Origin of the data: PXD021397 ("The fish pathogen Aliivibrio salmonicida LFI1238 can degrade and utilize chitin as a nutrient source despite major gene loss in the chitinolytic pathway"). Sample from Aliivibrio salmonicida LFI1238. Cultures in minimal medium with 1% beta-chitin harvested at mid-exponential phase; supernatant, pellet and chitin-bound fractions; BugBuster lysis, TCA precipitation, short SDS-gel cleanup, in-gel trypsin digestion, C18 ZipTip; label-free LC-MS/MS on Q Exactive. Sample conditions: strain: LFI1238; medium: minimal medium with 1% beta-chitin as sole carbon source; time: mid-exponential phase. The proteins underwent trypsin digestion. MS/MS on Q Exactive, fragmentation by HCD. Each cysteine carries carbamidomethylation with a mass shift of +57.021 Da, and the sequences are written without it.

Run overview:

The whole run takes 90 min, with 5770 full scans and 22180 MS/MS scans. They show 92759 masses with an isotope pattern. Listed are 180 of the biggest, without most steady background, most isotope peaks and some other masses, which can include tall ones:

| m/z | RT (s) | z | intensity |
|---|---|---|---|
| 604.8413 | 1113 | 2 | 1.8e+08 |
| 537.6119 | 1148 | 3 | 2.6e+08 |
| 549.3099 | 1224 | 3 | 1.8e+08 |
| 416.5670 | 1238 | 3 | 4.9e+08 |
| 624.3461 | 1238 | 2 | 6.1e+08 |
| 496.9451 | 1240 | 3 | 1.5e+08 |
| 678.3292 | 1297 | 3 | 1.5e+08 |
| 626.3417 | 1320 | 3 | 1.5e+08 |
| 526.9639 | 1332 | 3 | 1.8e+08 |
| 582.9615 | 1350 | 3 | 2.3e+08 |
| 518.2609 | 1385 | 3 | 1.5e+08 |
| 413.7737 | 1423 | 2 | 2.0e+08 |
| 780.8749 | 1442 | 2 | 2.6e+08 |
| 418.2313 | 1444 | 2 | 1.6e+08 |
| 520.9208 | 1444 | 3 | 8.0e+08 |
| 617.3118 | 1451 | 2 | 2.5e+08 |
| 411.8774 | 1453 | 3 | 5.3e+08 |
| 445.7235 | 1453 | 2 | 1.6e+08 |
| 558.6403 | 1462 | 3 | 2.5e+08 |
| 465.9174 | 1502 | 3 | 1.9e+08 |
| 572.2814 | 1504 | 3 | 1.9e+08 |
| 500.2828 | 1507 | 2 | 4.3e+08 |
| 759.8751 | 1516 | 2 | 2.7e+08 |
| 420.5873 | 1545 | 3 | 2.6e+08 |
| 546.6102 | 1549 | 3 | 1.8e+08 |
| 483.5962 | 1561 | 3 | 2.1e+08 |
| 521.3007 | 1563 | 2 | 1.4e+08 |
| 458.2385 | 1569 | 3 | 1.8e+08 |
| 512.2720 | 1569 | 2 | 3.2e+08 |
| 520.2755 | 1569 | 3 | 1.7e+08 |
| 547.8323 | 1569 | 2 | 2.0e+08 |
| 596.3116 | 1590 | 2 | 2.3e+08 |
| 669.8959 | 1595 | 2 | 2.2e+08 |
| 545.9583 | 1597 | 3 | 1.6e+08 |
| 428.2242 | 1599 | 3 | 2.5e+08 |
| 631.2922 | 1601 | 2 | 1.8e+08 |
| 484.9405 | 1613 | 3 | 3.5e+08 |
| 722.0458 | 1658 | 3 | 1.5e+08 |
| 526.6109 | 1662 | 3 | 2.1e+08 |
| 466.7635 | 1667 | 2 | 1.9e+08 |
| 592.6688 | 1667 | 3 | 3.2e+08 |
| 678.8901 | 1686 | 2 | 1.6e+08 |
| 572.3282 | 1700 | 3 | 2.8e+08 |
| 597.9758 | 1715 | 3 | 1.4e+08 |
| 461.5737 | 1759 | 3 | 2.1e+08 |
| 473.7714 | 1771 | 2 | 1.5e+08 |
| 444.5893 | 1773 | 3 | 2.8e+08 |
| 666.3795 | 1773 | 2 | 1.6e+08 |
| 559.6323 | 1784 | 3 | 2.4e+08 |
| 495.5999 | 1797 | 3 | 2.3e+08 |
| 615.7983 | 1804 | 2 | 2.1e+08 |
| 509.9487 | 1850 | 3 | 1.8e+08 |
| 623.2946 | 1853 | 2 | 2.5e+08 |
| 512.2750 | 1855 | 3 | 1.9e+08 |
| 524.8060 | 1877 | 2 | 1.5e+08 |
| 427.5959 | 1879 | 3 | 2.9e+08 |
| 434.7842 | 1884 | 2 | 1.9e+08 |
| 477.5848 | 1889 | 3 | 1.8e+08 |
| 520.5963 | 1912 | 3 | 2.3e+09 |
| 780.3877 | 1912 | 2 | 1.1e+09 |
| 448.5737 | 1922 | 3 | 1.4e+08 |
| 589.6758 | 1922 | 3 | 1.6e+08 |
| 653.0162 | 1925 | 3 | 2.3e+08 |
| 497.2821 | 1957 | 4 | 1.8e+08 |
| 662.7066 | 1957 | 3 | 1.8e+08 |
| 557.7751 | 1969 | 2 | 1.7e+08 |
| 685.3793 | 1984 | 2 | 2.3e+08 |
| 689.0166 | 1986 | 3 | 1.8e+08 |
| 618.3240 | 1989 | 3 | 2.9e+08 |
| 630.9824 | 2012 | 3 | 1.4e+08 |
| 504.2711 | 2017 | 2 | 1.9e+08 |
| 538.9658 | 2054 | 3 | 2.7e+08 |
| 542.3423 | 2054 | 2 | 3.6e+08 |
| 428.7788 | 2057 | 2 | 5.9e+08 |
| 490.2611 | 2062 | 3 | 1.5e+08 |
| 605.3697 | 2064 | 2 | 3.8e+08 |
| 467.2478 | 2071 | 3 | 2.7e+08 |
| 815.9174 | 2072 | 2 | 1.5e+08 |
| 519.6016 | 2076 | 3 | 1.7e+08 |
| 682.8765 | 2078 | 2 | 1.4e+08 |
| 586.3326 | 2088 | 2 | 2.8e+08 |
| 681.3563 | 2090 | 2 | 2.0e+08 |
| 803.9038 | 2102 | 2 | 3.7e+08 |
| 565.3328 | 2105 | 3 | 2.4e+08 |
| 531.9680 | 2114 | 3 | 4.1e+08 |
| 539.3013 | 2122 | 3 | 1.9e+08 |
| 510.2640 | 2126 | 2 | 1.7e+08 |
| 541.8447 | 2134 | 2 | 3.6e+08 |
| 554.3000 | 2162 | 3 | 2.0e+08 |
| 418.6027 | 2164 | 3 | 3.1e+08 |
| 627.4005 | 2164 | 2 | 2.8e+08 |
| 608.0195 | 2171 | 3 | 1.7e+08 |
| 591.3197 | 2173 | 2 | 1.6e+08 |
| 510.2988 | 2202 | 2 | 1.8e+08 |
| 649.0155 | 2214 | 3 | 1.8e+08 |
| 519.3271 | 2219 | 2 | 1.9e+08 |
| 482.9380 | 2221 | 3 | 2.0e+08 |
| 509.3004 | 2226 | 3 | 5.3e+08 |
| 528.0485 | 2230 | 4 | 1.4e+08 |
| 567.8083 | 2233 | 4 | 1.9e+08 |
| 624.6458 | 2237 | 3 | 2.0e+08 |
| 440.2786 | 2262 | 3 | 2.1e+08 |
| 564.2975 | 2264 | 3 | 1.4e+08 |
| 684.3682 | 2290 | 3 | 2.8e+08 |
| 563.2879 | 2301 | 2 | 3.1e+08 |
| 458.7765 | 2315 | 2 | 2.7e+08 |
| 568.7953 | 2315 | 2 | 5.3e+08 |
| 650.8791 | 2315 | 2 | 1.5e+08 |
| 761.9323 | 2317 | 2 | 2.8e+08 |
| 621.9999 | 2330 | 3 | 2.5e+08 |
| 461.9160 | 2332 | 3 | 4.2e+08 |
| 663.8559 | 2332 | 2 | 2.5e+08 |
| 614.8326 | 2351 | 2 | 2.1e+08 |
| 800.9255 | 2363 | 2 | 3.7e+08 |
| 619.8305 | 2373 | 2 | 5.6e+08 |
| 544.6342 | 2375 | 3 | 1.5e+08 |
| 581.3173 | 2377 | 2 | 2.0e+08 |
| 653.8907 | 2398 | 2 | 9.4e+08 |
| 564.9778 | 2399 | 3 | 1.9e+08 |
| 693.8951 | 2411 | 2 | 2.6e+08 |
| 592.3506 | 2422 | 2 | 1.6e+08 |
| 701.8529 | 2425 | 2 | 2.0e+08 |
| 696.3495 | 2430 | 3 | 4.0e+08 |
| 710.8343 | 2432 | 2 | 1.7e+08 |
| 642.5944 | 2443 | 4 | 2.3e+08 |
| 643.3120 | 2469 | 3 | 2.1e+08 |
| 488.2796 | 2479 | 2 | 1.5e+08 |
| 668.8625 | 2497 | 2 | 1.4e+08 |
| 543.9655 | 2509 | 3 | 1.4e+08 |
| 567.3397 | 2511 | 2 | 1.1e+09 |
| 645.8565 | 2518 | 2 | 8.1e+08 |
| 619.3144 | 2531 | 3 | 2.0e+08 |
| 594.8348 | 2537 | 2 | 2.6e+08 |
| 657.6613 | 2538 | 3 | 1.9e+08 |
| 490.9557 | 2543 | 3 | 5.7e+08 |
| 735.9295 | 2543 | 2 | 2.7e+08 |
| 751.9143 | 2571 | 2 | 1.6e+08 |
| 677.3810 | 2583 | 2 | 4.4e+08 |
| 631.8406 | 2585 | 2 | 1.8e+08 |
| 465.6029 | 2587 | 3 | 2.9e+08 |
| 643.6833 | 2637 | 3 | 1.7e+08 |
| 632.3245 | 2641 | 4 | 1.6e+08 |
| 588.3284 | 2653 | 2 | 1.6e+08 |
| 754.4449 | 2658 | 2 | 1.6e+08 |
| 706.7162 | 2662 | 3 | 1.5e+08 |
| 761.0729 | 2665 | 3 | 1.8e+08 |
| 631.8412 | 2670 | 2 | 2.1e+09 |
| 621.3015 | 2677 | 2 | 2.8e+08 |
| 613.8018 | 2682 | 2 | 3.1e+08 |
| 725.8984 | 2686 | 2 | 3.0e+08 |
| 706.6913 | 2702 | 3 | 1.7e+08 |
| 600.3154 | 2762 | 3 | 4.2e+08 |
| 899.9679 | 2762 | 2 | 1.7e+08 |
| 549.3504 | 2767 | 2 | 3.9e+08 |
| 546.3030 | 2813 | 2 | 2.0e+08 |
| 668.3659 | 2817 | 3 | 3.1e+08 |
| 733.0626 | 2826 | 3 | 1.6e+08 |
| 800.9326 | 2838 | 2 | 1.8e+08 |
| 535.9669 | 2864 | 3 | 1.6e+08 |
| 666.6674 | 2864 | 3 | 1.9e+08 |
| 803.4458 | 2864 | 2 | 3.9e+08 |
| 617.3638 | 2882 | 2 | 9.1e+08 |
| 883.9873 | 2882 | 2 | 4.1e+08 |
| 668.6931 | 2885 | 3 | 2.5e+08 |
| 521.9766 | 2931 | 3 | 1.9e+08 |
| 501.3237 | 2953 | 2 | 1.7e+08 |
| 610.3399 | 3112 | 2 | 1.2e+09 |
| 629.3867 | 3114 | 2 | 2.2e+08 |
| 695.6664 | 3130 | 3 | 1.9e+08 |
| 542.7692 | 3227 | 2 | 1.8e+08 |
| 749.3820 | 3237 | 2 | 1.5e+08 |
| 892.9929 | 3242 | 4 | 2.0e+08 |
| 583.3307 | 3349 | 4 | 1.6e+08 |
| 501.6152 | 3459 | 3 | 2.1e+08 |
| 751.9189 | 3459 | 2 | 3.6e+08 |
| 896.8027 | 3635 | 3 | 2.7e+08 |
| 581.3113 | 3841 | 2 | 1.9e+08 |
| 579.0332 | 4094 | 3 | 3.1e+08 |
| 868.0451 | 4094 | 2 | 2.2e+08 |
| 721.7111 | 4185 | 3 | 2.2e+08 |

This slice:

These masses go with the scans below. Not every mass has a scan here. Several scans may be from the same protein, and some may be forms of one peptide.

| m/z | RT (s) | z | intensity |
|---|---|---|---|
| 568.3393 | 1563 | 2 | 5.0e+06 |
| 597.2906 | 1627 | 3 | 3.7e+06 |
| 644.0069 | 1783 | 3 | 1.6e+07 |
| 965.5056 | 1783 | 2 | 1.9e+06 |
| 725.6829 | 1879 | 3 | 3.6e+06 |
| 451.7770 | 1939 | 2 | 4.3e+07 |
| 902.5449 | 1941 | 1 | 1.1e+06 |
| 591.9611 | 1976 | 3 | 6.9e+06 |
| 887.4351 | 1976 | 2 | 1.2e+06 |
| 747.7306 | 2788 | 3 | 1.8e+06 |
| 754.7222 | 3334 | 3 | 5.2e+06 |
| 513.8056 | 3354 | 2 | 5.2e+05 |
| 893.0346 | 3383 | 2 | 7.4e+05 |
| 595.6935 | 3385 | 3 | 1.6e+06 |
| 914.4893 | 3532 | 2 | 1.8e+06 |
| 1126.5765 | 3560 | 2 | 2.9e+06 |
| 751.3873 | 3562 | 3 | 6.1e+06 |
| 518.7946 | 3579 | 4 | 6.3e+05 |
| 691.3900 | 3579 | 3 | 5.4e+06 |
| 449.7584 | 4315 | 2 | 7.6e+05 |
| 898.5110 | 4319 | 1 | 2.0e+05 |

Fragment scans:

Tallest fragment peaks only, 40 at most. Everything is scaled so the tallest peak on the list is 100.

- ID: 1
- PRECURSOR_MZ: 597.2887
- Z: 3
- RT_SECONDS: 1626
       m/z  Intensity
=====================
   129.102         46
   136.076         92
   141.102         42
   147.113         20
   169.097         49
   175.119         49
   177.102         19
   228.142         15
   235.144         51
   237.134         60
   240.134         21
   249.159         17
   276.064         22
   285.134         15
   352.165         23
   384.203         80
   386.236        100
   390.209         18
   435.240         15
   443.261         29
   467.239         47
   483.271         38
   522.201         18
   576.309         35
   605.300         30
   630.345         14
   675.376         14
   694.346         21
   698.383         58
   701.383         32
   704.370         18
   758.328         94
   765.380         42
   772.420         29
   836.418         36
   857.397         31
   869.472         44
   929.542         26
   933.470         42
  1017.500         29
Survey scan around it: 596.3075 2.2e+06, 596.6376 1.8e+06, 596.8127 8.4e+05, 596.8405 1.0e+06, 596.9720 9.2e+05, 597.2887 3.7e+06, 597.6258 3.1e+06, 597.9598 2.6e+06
Annotation: y1 = 147.113, y6 = 694.346, y7 = 765.380, y8 = 836.418, y9 = 933.470, y9^2 = 467.239, b2 = 237.134, b3 = 384.203, b4 = 483.271, b6 = 758.328, b7 = 857.397, y1-H2O = 129.102, y6-CH4SO = 630.345, y7-CH4SO = 701.383, y8-CH4SO = 772.420, y9-CH4SO = 869.472, y9-CH4SO^2 = 435.240, PAA internal = 240.134, FVCD internal = 522.201
Putative peptide: VHFVCDVPAASLM[+15.9949]AEK
Confidence: very likely, 90%
Protein: PEP-utilising enzyme (VSAL_I1726, B6EN01)

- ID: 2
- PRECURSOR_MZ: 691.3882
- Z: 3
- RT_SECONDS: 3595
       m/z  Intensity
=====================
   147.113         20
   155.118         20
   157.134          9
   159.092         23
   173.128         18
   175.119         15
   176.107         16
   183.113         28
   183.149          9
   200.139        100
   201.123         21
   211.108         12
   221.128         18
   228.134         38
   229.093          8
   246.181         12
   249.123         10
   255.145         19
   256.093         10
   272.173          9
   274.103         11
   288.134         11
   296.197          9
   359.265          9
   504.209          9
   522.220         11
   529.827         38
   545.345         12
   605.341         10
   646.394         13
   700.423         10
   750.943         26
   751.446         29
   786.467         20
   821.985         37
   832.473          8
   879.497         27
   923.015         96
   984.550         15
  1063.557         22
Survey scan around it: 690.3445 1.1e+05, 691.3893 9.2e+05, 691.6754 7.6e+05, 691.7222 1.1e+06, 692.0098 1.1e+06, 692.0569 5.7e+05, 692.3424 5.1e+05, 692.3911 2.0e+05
Annotation: y1 = 175.119, y2 = 272.173, y5 = 605.341, y9^2 = 529.827, y12^2 = 700.423, y13^2 = 750.943, y14^2 = 786.467, y15^2 = 821.985, y16^2 = 879.497, y17^2 = 923.015, b2 = 228.134, y2-NH3 = 255.145, b2-NH3 = 211.108, a2 = 200.139, LS-CO internal = 173.128, LS-H2O internal = 183.113, LS internal = 201.123, SDA-H2O internal = 256.093, SDA internal = 274.103, y13^2 13C = 751.446
Putative peptide: NLSDAATIIDRLAIYGLPR
Confidence: near certain, 99%
Protein: PEP-utilising enzyme (VSAL_I1726, B6EN01)

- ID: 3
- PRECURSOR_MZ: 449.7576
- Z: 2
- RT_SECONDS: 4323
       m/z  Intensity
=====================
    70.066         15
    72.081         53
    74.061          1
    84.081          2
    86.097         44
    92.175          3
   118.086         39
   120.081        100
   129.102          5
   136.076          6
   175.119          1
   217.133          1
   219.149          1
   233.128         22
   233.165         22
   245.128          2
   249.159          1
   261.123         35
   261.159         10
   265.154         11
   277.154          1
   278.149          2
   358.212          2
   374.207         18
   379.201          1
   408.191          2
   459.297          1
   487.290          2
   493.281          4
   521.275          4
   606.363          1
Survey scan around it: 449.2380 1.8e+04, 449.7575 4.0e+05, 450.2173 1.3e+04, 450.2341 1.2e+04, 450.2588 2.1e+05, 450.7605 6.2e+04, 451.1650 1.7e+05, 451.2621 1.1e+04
Annotation: y1 = 118.086, y2 = 265.154, b2 = 261.159, b3 = 358.212, b4 = 521.275, a2 = 233.165, a4 = 493.281, FP-CO internal = 217.133, PY-CO internal = 233.128, FP internal = 245.128, YL-CO internal = 249.159, PY internal = 261.123, YL internal = 277.154, PYL internal = 374.207, FPY internal = 408.191, imm(P) = 70.066, imm(V) = 72.081, imm(L/I) = 86.097, imm(F) = 120.081, imm(Y) = 136.076
Putative peptide: LFPYLFV
Confidence: very likely, 95%
Protein: DUF1415 domain-containing protein (VSAL_II0293, B6EQR9)

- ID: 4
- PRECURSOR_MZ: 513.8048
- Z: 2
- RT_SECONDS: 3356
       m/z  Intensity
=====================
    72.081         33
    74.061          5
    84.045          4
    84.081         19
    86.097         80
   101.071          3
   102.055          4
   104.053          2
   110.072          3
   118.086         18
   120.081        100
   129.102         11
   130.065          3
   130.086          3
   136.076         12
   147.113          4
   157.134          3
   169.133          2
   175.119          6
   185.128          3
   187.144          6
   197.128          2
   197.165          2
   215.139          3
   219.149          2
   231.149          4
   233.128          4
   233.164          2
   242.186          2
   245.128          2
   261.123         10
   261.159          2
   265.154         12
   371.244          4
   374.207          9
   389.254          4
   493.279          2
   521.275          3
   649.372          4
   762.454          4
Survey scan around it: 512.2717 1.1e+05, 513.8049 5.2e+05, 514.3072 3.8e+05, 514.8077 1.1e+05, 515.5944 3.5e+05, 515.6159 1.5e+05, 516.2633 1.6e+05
Relative to scan 3, the neutral mass is about 128.09 Da heavier. Shared peaks include scan 3's y1 and y2. Moved by the same mass: that scan's b2 to 389.254 (b3 here), b4 to 649.372 (b5 here).
Annotation: y1 = 118.086, y2 = 265.154, b2 = 242.186, b3 = 389.254, b5 = 649.372, b6 = 762.454, b3-H2O = 371.244, PY-CO internal = 233.128, LF-CO internal = 233.164, FP internal = 245.128, PY internal = 261.123, LF internal = 261.159, PYL internal = 374.207, LFPY internal = 521.275, imm(V) = 72.081, imm(K-NH3) = 84.081, imm(L/I) = 86.097, imm(F) = 120.081, imm(Y) = 136.076
Putative peptide: KLFPYLFV
Confidence: near certain, 99%
Protein: DUF1415 domain-containing protein (VSAL_II0293, B6EQR9)

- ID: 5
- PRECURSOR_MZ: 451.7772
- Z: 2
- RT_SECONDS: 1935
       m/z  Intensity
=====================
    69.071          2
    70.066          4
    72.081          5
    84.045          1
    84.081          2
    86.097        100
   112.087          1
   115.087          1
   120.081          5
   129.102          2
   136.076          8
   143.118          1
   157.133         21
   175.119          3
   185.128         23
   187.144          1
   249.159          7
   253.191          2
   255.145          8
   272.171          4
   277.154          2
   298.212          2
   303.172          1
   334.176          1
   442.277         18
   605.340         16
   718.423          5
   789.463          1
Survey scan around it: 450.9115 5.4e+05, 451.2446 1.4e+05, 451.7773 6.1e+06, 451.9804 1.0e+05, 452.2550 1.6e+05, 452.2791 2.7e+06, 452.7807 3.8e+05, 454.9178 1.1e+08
Relative to scan 2, this peptide measures about 1169.60 Da lighter. Shared peaks include that scan's y1, y2 and y5.
Annotation: y1 = 175.119, y2 = 272.171, y4 = 442.277, y5 = 605.340, y5^2 = 303.172, y6 = 718.423, y7 = 789.463, b2 = 185.128, b3 = 298.212, y2-NH3 = 255.145, a2 = 157.133, IY-CO internal = 249.159, IY internal = 277.154, IYG internal = 334.176, imm(P) = 70.066, imm(L/I) = 86.097, imm(R-NH3) = 112.087, imm(Y) = 136.076
Putative peptide: LAIYGLPR
Confidence: near certain, 99%
Protein: PEP-utilising enzyme (VSAL_I1726, B6EN01)

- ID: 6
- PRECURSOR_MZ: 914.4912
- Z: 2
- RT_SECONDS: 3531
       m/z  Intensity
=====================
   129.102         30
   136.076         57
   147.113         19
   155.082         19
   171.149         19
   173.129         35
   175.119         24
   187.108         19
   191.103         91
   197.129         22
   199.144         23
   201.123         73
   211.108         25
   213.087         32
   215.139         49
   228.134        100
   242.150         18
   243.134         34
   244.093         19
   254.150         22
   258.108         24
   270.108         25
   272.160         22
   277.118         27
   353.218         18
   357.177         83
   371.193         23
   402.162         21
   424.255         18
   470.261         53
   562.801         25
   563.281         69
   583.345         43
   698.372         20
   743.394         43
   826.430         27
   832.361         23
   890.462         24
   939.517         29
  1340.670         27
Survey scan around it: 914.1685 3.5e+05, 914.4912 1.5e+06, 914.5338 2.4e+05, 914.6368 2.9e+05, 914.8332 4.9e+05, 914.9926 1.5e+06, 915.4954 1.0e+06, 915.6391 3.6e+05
Annotation: y2 = 191.103, b2 = 228.134, b3 = 357.177, b4 = 470.261, b5 = 583.345, b6 = 698.372, b7 = 826.430, b8 = 939.517, b12 = 1340.670, y3-H2O = 272.160, b2-NH3 = 211.108, QEL internal = 371.193, NATD internal = 402.162
Putative peptide: VQELLDQLNATDVVVTA
Confidence: near certain, 99%
Protein: PEP-utilising enzyme (VSAL_I1726, B6EN01)

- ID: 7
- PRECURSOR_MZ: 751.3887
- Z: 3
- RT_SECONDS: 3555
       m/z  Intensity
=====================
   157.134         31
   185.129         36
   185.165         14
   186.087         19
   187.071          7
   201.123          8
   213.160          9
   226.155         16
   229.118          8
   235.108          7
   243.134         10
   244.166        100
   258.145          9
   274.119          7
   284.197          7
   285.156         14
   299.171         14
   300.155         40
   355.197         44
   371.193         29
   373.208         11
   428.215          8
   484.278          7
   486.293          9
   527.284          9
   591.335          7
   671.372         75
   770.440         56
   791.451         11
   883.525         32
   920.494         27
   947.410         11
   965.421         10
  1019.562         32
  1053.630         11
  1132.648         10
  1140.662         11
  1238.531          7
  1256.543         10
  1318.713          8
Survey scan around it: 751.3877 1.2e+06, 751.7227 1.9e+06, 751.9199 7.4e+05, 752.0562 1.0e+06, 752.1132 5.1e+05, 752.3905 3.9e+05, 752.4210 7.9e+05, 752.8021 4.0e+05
Annotation: y2 = 244.166, y3 = 373.208, y4 = 486.293, y6 = 671.372, y7 = 770.440, y8 = 883.525, y10 = 1053.630, y11 = 1140.662, b2 = 185.129, b10 = 965.421, b13 = 1256.543, y2-H2O = 226.155, y3-H2O = 355.197, b10-H2O = 947.410, b13-H2O = 1238.531, a2 = 157.134, LV-CO internal = 185.165, GQ internal = 186.087, DA internal = 187.071, LV internal = 213.160, FS internal = 235.108, LE internal = 243.134, SGL internal = 258.145, GLL internal = 284.197, VGQ internal = 285.156, GQL internal = 299.171, QLE internal = 371.193, GQLE internal = 428.215
Putative peptide: IAFSDADSSAFSGLLVGQLEPK
Confidence: near certain, 99%
Protein: PEP-utilising enzyme (VSAL_I1726, B6EN01)

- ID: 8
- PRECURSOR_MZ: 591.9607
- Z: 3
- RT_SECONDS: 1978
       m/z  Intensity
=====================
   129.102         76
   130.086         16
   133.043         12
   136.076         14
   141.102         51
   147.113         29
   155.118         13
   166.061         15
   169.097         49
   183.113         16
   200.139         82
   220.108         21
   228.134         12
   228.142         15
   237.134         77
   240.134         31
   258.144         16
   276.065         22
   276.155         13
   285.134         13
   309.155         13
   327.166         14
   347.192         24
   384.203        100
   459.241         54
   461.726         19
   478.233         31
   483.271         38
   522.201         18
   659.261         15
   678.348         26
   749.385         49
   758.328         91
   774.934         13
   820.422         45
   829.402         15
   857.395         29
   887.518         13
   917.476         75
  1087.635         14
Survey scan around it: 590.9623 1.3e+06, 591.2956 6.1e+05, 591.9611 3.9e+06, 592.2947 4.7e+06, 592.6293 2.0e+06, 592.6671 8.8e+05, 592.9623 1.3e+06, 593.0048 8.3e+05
Against scan 1, the neutral mass is about 15.98 Da lighter. Shared peaks include scan 1's b2, b3, b4, b6, b7 and y1. Moved by the same mass, divided by the ion's charge: that scan's y6 to 678.348, y7 to 749.385, y8 to 820.422, y9 to 917.476, y9^2 to 459.241.
Annotation: y1 = 147.113, y2 = 276.155, y3 = 347.192, y4 = 478.233, y6 = 678.348, y7 = 749.385, y8 = 820.422, y9 = 917.476, y9^2 = 459.241, b2 = 237.134, b3 = 384.203, b4 = 483.271, b6 = 758.328, b7 = 857.395, y1-H2O = 129.102, y1-NH3 = 130.086, y2-H2O = 258.144, a7 = 829.402, PA-CO internal = 141.102, PA internal = 169.097, PAA internal = 240.134, CD internal = 276.065, HF internal = 285.134, PAAS internal = 327.166, FVCD internal = 522.201, imm(C(cam)) = 133.043
Putative peptide: VHFVCDVPAASLMAEK
Confidence: near certain, 99%
Protein: PEP-utilising enzyme (VSAL_I1726, B6EN01)

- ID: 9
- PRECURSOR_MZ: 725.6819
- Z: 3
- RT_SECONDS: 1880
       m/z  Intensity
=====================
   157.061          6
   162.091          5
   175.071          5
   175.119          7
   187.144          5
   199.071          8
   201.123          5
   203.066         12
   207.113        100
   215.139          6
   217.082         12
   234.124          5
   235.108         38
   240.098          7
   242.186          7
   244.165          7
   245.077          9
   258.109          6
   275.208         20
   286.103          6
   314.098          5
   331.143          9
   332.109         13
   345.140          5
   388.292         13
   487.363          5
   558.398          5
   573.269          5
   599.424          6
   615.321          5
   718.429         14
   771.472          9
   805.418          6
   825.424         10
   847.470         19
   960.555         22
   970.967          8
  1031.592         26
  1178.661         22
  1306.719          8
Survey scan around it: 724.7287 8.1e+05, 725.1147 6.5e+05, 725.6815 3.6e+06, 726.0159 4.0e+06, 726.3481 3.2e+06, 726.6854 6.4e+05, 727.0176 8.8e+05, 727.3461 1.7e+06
Annotation: y2 = 275.208, y3 = 388.292, y4 = 487.363, y5 = 558.398, y6 = 718.429, y7 = 847.470, y8 = 960.555, y9 = 1031.592, y10 = 1178.661, y11 = 1306.719, y14^2 = 805.418, y17^2 = 970.967, b2 = 235.108, a2 = 207.113, SS-H2O internal = 157.061, SS internal = 175.071, ES-H2O internal = 199.071, SD internal = 203.066, ES internal = 217.082, EQ-H2O internal = 240.098, IK internal = 242.186, DE internal = 245.077, EQ internal = 258.109, SDE-H2O internal = 314.098, CAV internal = 331.143, SDE internal = 332.109, SEQ internal = 345.140
Putative peptide: YASDESSEQFALECAVIKK
Confidence: near certain, 99%
Protein: PEP-utilising enzyme (VSAL_I1726, B6EN01)

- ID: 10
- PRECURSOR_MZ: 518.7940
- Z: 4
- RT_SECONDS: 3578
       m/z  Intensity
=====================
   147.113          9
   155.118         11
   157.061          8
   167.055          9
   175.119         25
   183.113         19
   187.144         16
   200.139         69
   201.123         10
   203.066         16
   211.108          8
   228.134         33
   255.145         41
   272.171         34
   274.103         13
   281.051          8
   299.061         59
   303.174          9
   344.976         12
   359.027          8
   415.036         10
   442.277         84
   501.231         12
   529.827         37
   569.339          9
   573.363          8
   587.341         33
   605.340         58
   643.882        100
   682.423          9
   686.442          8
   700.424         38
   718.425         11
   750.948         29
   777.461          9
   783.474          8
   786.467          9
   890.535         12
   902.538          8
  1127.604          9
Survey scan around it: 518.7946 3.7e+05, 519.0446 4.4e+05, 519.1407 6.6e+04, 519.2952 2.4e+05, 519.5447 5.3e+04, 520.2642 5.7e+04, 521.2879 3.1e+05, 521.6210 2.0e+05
Same neutral mass as scan 2, in a different charge state and at about the same time. Recurring here: scan 2's b2, y1, y2, y5, y9^2, y12^2, y13^2 and y14^2.
Annotation: y1 = 175.119, y2 = 272.171, y4 = 442.277, y5 = 605.340, y5^2 = 303.174, y6 = 718.425, y8 = 902.538, y9^2 = 529.827, y10^2 = 587.341, y11^2 = 643.882, y12^2 = 700.424, y13^2 = 750.948, y14^2 = 786.467, b2 = 228.134, b5 = 501.231, y2-NH3 = 255.145, y14-H2O^2 = 777.461, b2-NH3 = 211.108, a2 = 200.139, LS-H2O internal = 183.113, LS internal = 201.123, SD internal = 203.066, SDA internal = 274.103
Putative peptide: NLSDAATIIDRLAIYGLPR
Confidence: near certain, 99%
Protein: PEP-utilising enzyme (VSAL_I1726, B6EN01)

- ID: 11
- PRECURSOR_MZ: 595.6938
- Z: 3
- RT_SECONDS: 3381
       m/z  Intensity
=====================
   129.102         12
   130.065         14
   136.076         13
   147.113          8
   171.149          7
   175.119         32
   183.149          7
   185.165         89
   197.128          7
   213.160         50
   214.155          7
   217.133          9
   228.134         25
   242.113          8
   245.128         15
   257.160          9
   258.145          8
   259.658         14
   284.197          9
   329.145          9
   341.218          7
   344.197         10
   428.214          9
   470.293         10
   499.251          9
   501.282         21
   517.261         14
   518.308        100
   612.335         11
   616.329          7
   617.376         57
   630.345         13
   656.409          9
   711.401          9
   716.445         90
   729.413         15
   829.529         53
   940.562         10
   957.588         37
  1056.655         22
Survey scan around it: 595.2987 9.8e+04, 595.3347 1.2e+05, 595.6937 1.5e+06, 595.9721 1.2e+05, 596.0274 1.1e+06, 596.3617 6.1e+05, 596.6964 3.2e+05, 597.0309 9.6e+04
Annotation: y1 = 175.119, y4 = 518.308, y4^2 = 259.658, y5 = 617.376, y6 = 716.445, y7 = 829.529, y8 = 957.588, y9 = 1056.655, b2 = 213.160, b3 = 284.197, b7 = 630.345, b8 = 729.413, y2-NH3 = 257.160, y4-NH3 = 501.282, y8-NH3 = 940.562, b7-H2O = 612.335, b8-H2O = 711.401, a2 = 185.165, VP internal = 197.128, PF-CO internal = 217.133, VQ internal = 228.134, PF internal = 245.128, SAV internal = 258.145, VQI internal = 341.218, VPF internal = 344.197
Putative peptide: VIASTSAVVQIVVPFVR
Confidence: near certain, 99%
Protein: PEP-utilising enzyme (VSAL_I1726, B6EN01)

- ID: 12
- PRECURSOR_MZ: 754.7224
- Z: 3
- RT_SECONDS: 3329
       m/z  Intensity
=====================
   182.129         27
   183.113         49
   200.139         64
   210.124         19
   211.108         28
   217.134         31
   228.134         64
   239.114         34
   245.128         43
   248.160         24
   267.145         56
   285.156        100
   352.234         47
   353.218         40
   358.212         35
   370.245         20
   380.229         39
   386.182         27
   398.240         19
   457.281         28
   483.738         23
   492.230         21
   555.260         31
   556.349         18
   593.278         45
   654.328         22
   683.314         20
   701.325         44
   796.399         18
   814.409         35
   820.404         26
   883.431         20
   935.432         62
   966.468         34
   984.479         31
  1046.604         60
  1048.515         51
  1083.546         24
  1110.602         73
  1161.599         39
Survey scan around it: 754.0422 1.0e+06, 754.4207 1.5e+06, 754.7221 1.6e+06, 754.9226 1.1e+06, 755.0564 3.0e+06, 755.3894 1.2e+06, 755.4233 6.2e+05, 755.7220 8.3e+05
Annotation: y2 = 248.160, y4 = 492.230, y5 = 593.278, y7 = 820.404, y8 = 935.432, y9 = 1048.515, y10 = 1161.599, b2 = 239.114, b3 = 386.182, b6 = 701.325, b7 = 814.409, b6-H2O = 683.314, b7-H2O = 796.399, b8-H2O = 883.431, b9-H2O = 984.479, b10-H2O = 1083.546
Putative peptide: THFVDTLSTVILDNITDETK
Confidence: near certain, 99%
Protein: PEP-utilising enzyme (VSAL_I1726, B6EN01)
Looks chimeric with: QVGIPFIVVFM[+15.9949]NK, 2+, precursor 754.42. Ions: b2 = 228.134, b3 = 285.156, b4 = 398.240, y4 = 555.260, y5 = 654.328, y9 = 1110.602

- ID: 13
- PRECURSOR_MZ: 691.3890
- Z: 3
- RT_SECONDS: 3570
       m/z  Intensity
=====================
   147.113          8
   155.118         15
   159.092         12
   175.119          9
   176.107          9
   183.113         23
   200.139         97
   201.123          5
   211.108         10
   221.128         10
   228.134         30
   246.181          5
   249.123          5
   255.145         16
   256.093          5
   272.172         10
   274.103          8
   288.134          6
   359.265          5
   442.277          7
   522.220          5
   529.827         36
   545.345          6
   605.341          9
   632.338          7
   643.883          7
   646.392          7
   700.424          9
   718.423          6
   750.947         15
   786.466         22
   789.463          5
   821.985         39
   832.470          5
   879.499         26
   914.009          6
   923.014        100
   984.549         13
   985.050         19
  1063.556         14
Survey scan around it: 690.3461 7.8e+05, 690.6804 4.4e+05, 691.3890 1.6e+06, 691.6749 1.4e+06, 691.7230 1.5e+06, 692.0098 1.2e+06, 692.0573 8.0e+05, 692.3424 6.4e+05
Same neutral mass as scan 10, in a different charge state and at about the same time. Shared peaks include that scan's y4, y5, y6, y9^2, y11^2, y12^2, y13^2 and y14^2.
Annotation: y1 = 175.119, y2 = 272.172, y4 = 442.277, y5 = 605.341, y6 = 718.423, y7 = 789.463, y9^2 = 529.827, y11^2 = 643.883, y12^2 = 700.424, y13^2 = 750.947, y14^2 = 786.466, y15^2 = 821.985, y16^2 = 879.499, y17^2 = 923.014, b2 = 228.134, y2-NH3 = 255.145, y17-H2O^2 = 914.009, b2-NH3 = 211.108, a2 = 200.139, LS-H2O internal = 183.113, LS internal = 201.123, SDA-H2O internal = 256.093, SDA internal = 274.103
Putative peptide: NLSDAATIIDRLAIYGLPR
Confidence: near certain, 99%
Protein: PEP-utilising enzyme (VSAL_I1726, B6EN01)
Looks chimeric with: FTDSAINNFGSSWTWLVK, 3+, precursor 691.67. Ions: y1 = 147.113, y2 = 246.181, b2 = 249.123, y3 = 359.265, b5 = 522.220, y4 = 545.345, y5 = 646.392, y6 = 832.470, y9 = 1063.556

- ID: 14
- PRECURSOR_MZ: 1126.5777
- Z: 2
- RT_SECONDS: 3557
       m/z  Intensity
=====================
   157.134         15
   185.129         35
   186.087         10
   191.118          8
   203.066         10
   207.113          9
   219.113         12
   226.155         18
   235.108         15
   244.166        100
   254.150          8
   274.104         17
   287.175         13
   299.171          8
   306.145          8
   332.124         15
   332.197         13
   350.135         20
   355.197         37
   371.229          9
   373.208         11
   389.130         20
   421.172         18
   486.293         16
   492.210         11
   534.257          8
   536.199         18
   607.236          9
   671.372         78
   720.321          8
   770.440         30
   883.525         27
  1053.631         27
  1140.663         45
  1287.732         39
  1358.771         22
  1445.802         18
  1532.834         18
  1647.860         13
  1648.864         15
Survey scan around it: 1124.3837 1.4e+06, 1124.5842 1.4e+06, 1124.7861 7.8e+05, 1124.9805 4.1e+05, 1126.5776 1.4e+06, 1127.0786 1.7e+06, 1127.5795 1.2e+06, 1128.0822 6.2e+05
Same neutral mass as scan 7, in a different charge state and at about the same time. Shared peaks include scan 7's y2, y3, y4, y6, y7, y8, y10 and y11.
Annotation: y2 = 244.166, y3 = 373.208, y4 = 486.293, y6 = 671.372, y7 = 770.440, y8 = 883.525, y10 = 1053.631, y11 = 1140.663, y12 = 1287.732, y13 = 1358.771, y14 = 1445.802, y15 = 1532.834, y16 = 1647.860, b2 = 185.129, b3 = 332.197, b5 = 534.257, b7 = 720.321, y2-H2O = 226.155, y3-H2O = 355.197, a2 = 157.134, GQ internal = 186.087, AF-CO internal = 191.118, SD internal = 203.066, FS-CO internal = 207.113, AF internal = 219.113, FS internal = 235.108, SDA internal = 274.104, GQL internal = 299.171, AFS internal = 306.145, FSD-H2O internal = 332.124, FSD internal = 350.135, SGLL internal = 371.229, SDAD internal = 389.130, AFSD internal = 421.172, y16 13C = 1648.864
Putative peptide: IAFSDADSSAFSGLLVGQLEPK
Confidence: near certain, 99%
Protein: PEP-utilising enzyme (VSAL_I1726, B6EN01)

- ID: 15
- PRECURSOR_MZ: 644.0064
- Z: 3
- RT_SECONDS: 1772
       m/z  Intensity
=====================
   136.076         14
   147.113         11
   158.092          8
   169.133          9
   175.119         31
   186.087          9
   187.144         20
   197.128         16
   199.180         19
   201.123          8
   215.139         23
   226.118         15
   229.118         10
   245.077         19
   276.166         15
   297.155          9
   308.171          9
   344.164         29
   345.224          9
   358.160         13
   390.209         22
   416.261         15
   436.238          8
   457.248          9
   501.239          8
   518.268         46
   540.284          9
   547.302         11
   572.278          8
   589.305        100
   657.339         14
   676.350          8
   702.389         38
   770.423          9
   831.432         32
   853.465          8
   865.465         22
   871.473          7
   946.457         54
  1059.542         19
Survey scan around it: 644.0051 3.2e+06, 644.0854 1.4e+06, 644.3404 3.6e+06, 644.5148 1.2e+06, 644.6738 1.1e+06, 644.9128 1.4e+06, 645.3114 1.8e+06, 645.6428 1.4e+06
Annotation: y1 = 175.119, y2 = 276.166, y3 = 390.209, y4 = 518.268, y5 = 589.305, y6 = 702.389, y7 = 831.432, y8 = 946.457, y9 = 1059.542, b2 = 186.087, b6 = 657.339, b7 = 770.423, b8 = 871.473, b8^2 = 436.238, y4-NH3 = 501.239, y5-NH3 = 572.278, b3-NH3 = 297.155, b8-H2O = 853.465, a2 = 158.092, PV-CO internal = 169.133, IT-CO internal = 187.144, PV internal = 197.128, ID-CO internal = 201.123, IT internal = 215.139, ID internal = 229.118, DE internal = 245.077, PVM[+15.9949] internal = 344.164, IDE internal = 358.160, PVM[+15.9949]I internal = 457.248
Putative peptide: ANKPVM[+15.9949]ITIDELAQNTR
Confidence: near certain, 99%
Protein: PEP-utilising enzyme (VSAL_I1726, B6EN01)

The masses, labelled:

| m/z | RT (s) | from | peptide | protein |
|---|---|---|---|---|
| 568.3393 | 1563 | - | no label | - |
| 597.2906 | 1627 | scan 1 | VHFVCDVPAASLM[+15.9949]AEK | PEP-utilising enzyme (B6EN01) |
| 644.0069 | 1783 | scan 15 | ANKPVM[+15.9949]ITIDELAQNTR | PEP-utilising enzyme (B6EN01) |
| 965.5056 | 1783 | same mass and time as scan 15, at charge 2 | ANKPVM[+15.9949]ITIDELAQNTR | PEP-utilising enzyme (B6EN01) |
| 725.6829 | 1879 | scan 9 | YASDESSEQFALECAVIKK | PEP-utilising enzyme (B6EN01) |
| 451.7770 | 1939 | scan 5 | LAIYGLPR | PEP-utilising enzyme (B6EN01) |
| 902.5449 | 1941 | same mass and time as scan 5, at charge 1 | LAIYGLPR | PEP-utilising enzyme (B6EN01) |
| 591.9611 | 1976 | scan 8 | VHFVCDVPAASLMAEK | PEP-utilising enzyme (B6EN01) |
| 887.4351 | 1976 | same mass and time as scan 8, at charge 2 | VHFVCDVPAASLMAEK | PEP-utilising enzyme (B6EN01) |
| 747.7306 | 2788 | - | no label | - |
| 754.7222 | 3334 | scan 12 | THFVDTLSTVILDNITDETK | PEP-utilising enzyme (B6EN01) |
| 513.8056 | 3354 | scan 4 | KLFPYLFV | DUF1415 domain-containing protein (B6EQR9) |
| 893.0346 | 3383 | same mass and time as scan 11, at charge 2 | VIASTSAVVQIVVPFVR | PEP-utilising enzyme (B6EN01) |
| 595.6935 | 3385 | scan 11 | VIASTSAVVQIVVPFVR | PEP-utilising enzyme (B6EN01) |
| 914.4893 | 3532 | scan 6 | VQELLDQLNATDVVVTA | PEP-utilising enzyme (B6EN01) |
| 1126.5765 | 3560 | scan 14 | IAFSDADSSAFSGLLVGQLEPK | PEP-utilising enzyme (B6EN01) |
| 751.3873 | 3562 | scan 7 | IAFSDADSSAFSGLLVGQLEPK | PEP-utilising enzyme (B6EN01) |
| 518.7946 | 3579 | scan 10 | NLSDAATIIDRLAIYGLPR | PEP-utilising enzyme (B6EN01) |
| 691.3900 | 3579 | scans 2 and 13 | NLSDAATIIDRLAIYGLPR | PEP-utilising enzyme (B6EN01) |
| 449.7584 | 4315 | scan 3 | LFPYLFV | DUF1415 domain-containing protein (B6EQR9) |
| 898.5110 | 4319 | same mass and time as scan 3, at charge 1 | LFPYLFV | DUF1415 domain-containing protein (B6EQR9) |

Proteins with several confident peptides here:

- Scans 1, 2, 5, 6, 7, 8, 9, 10, 11, 12, 13, 14 and 15: 9 peptides of PEP-utilising enzyme (VSAL_I1726, B6EN01). These scans cover residues 73-92, 96-117, 131-185, 192-207 and 261-294 of its 294 residues.
- Scans 3 and 4: 2 peptides of DUF1415 domain-containing protein (VSAL_II0293, B6EQR9). These scans cover residues 175-182 of its 182 residues.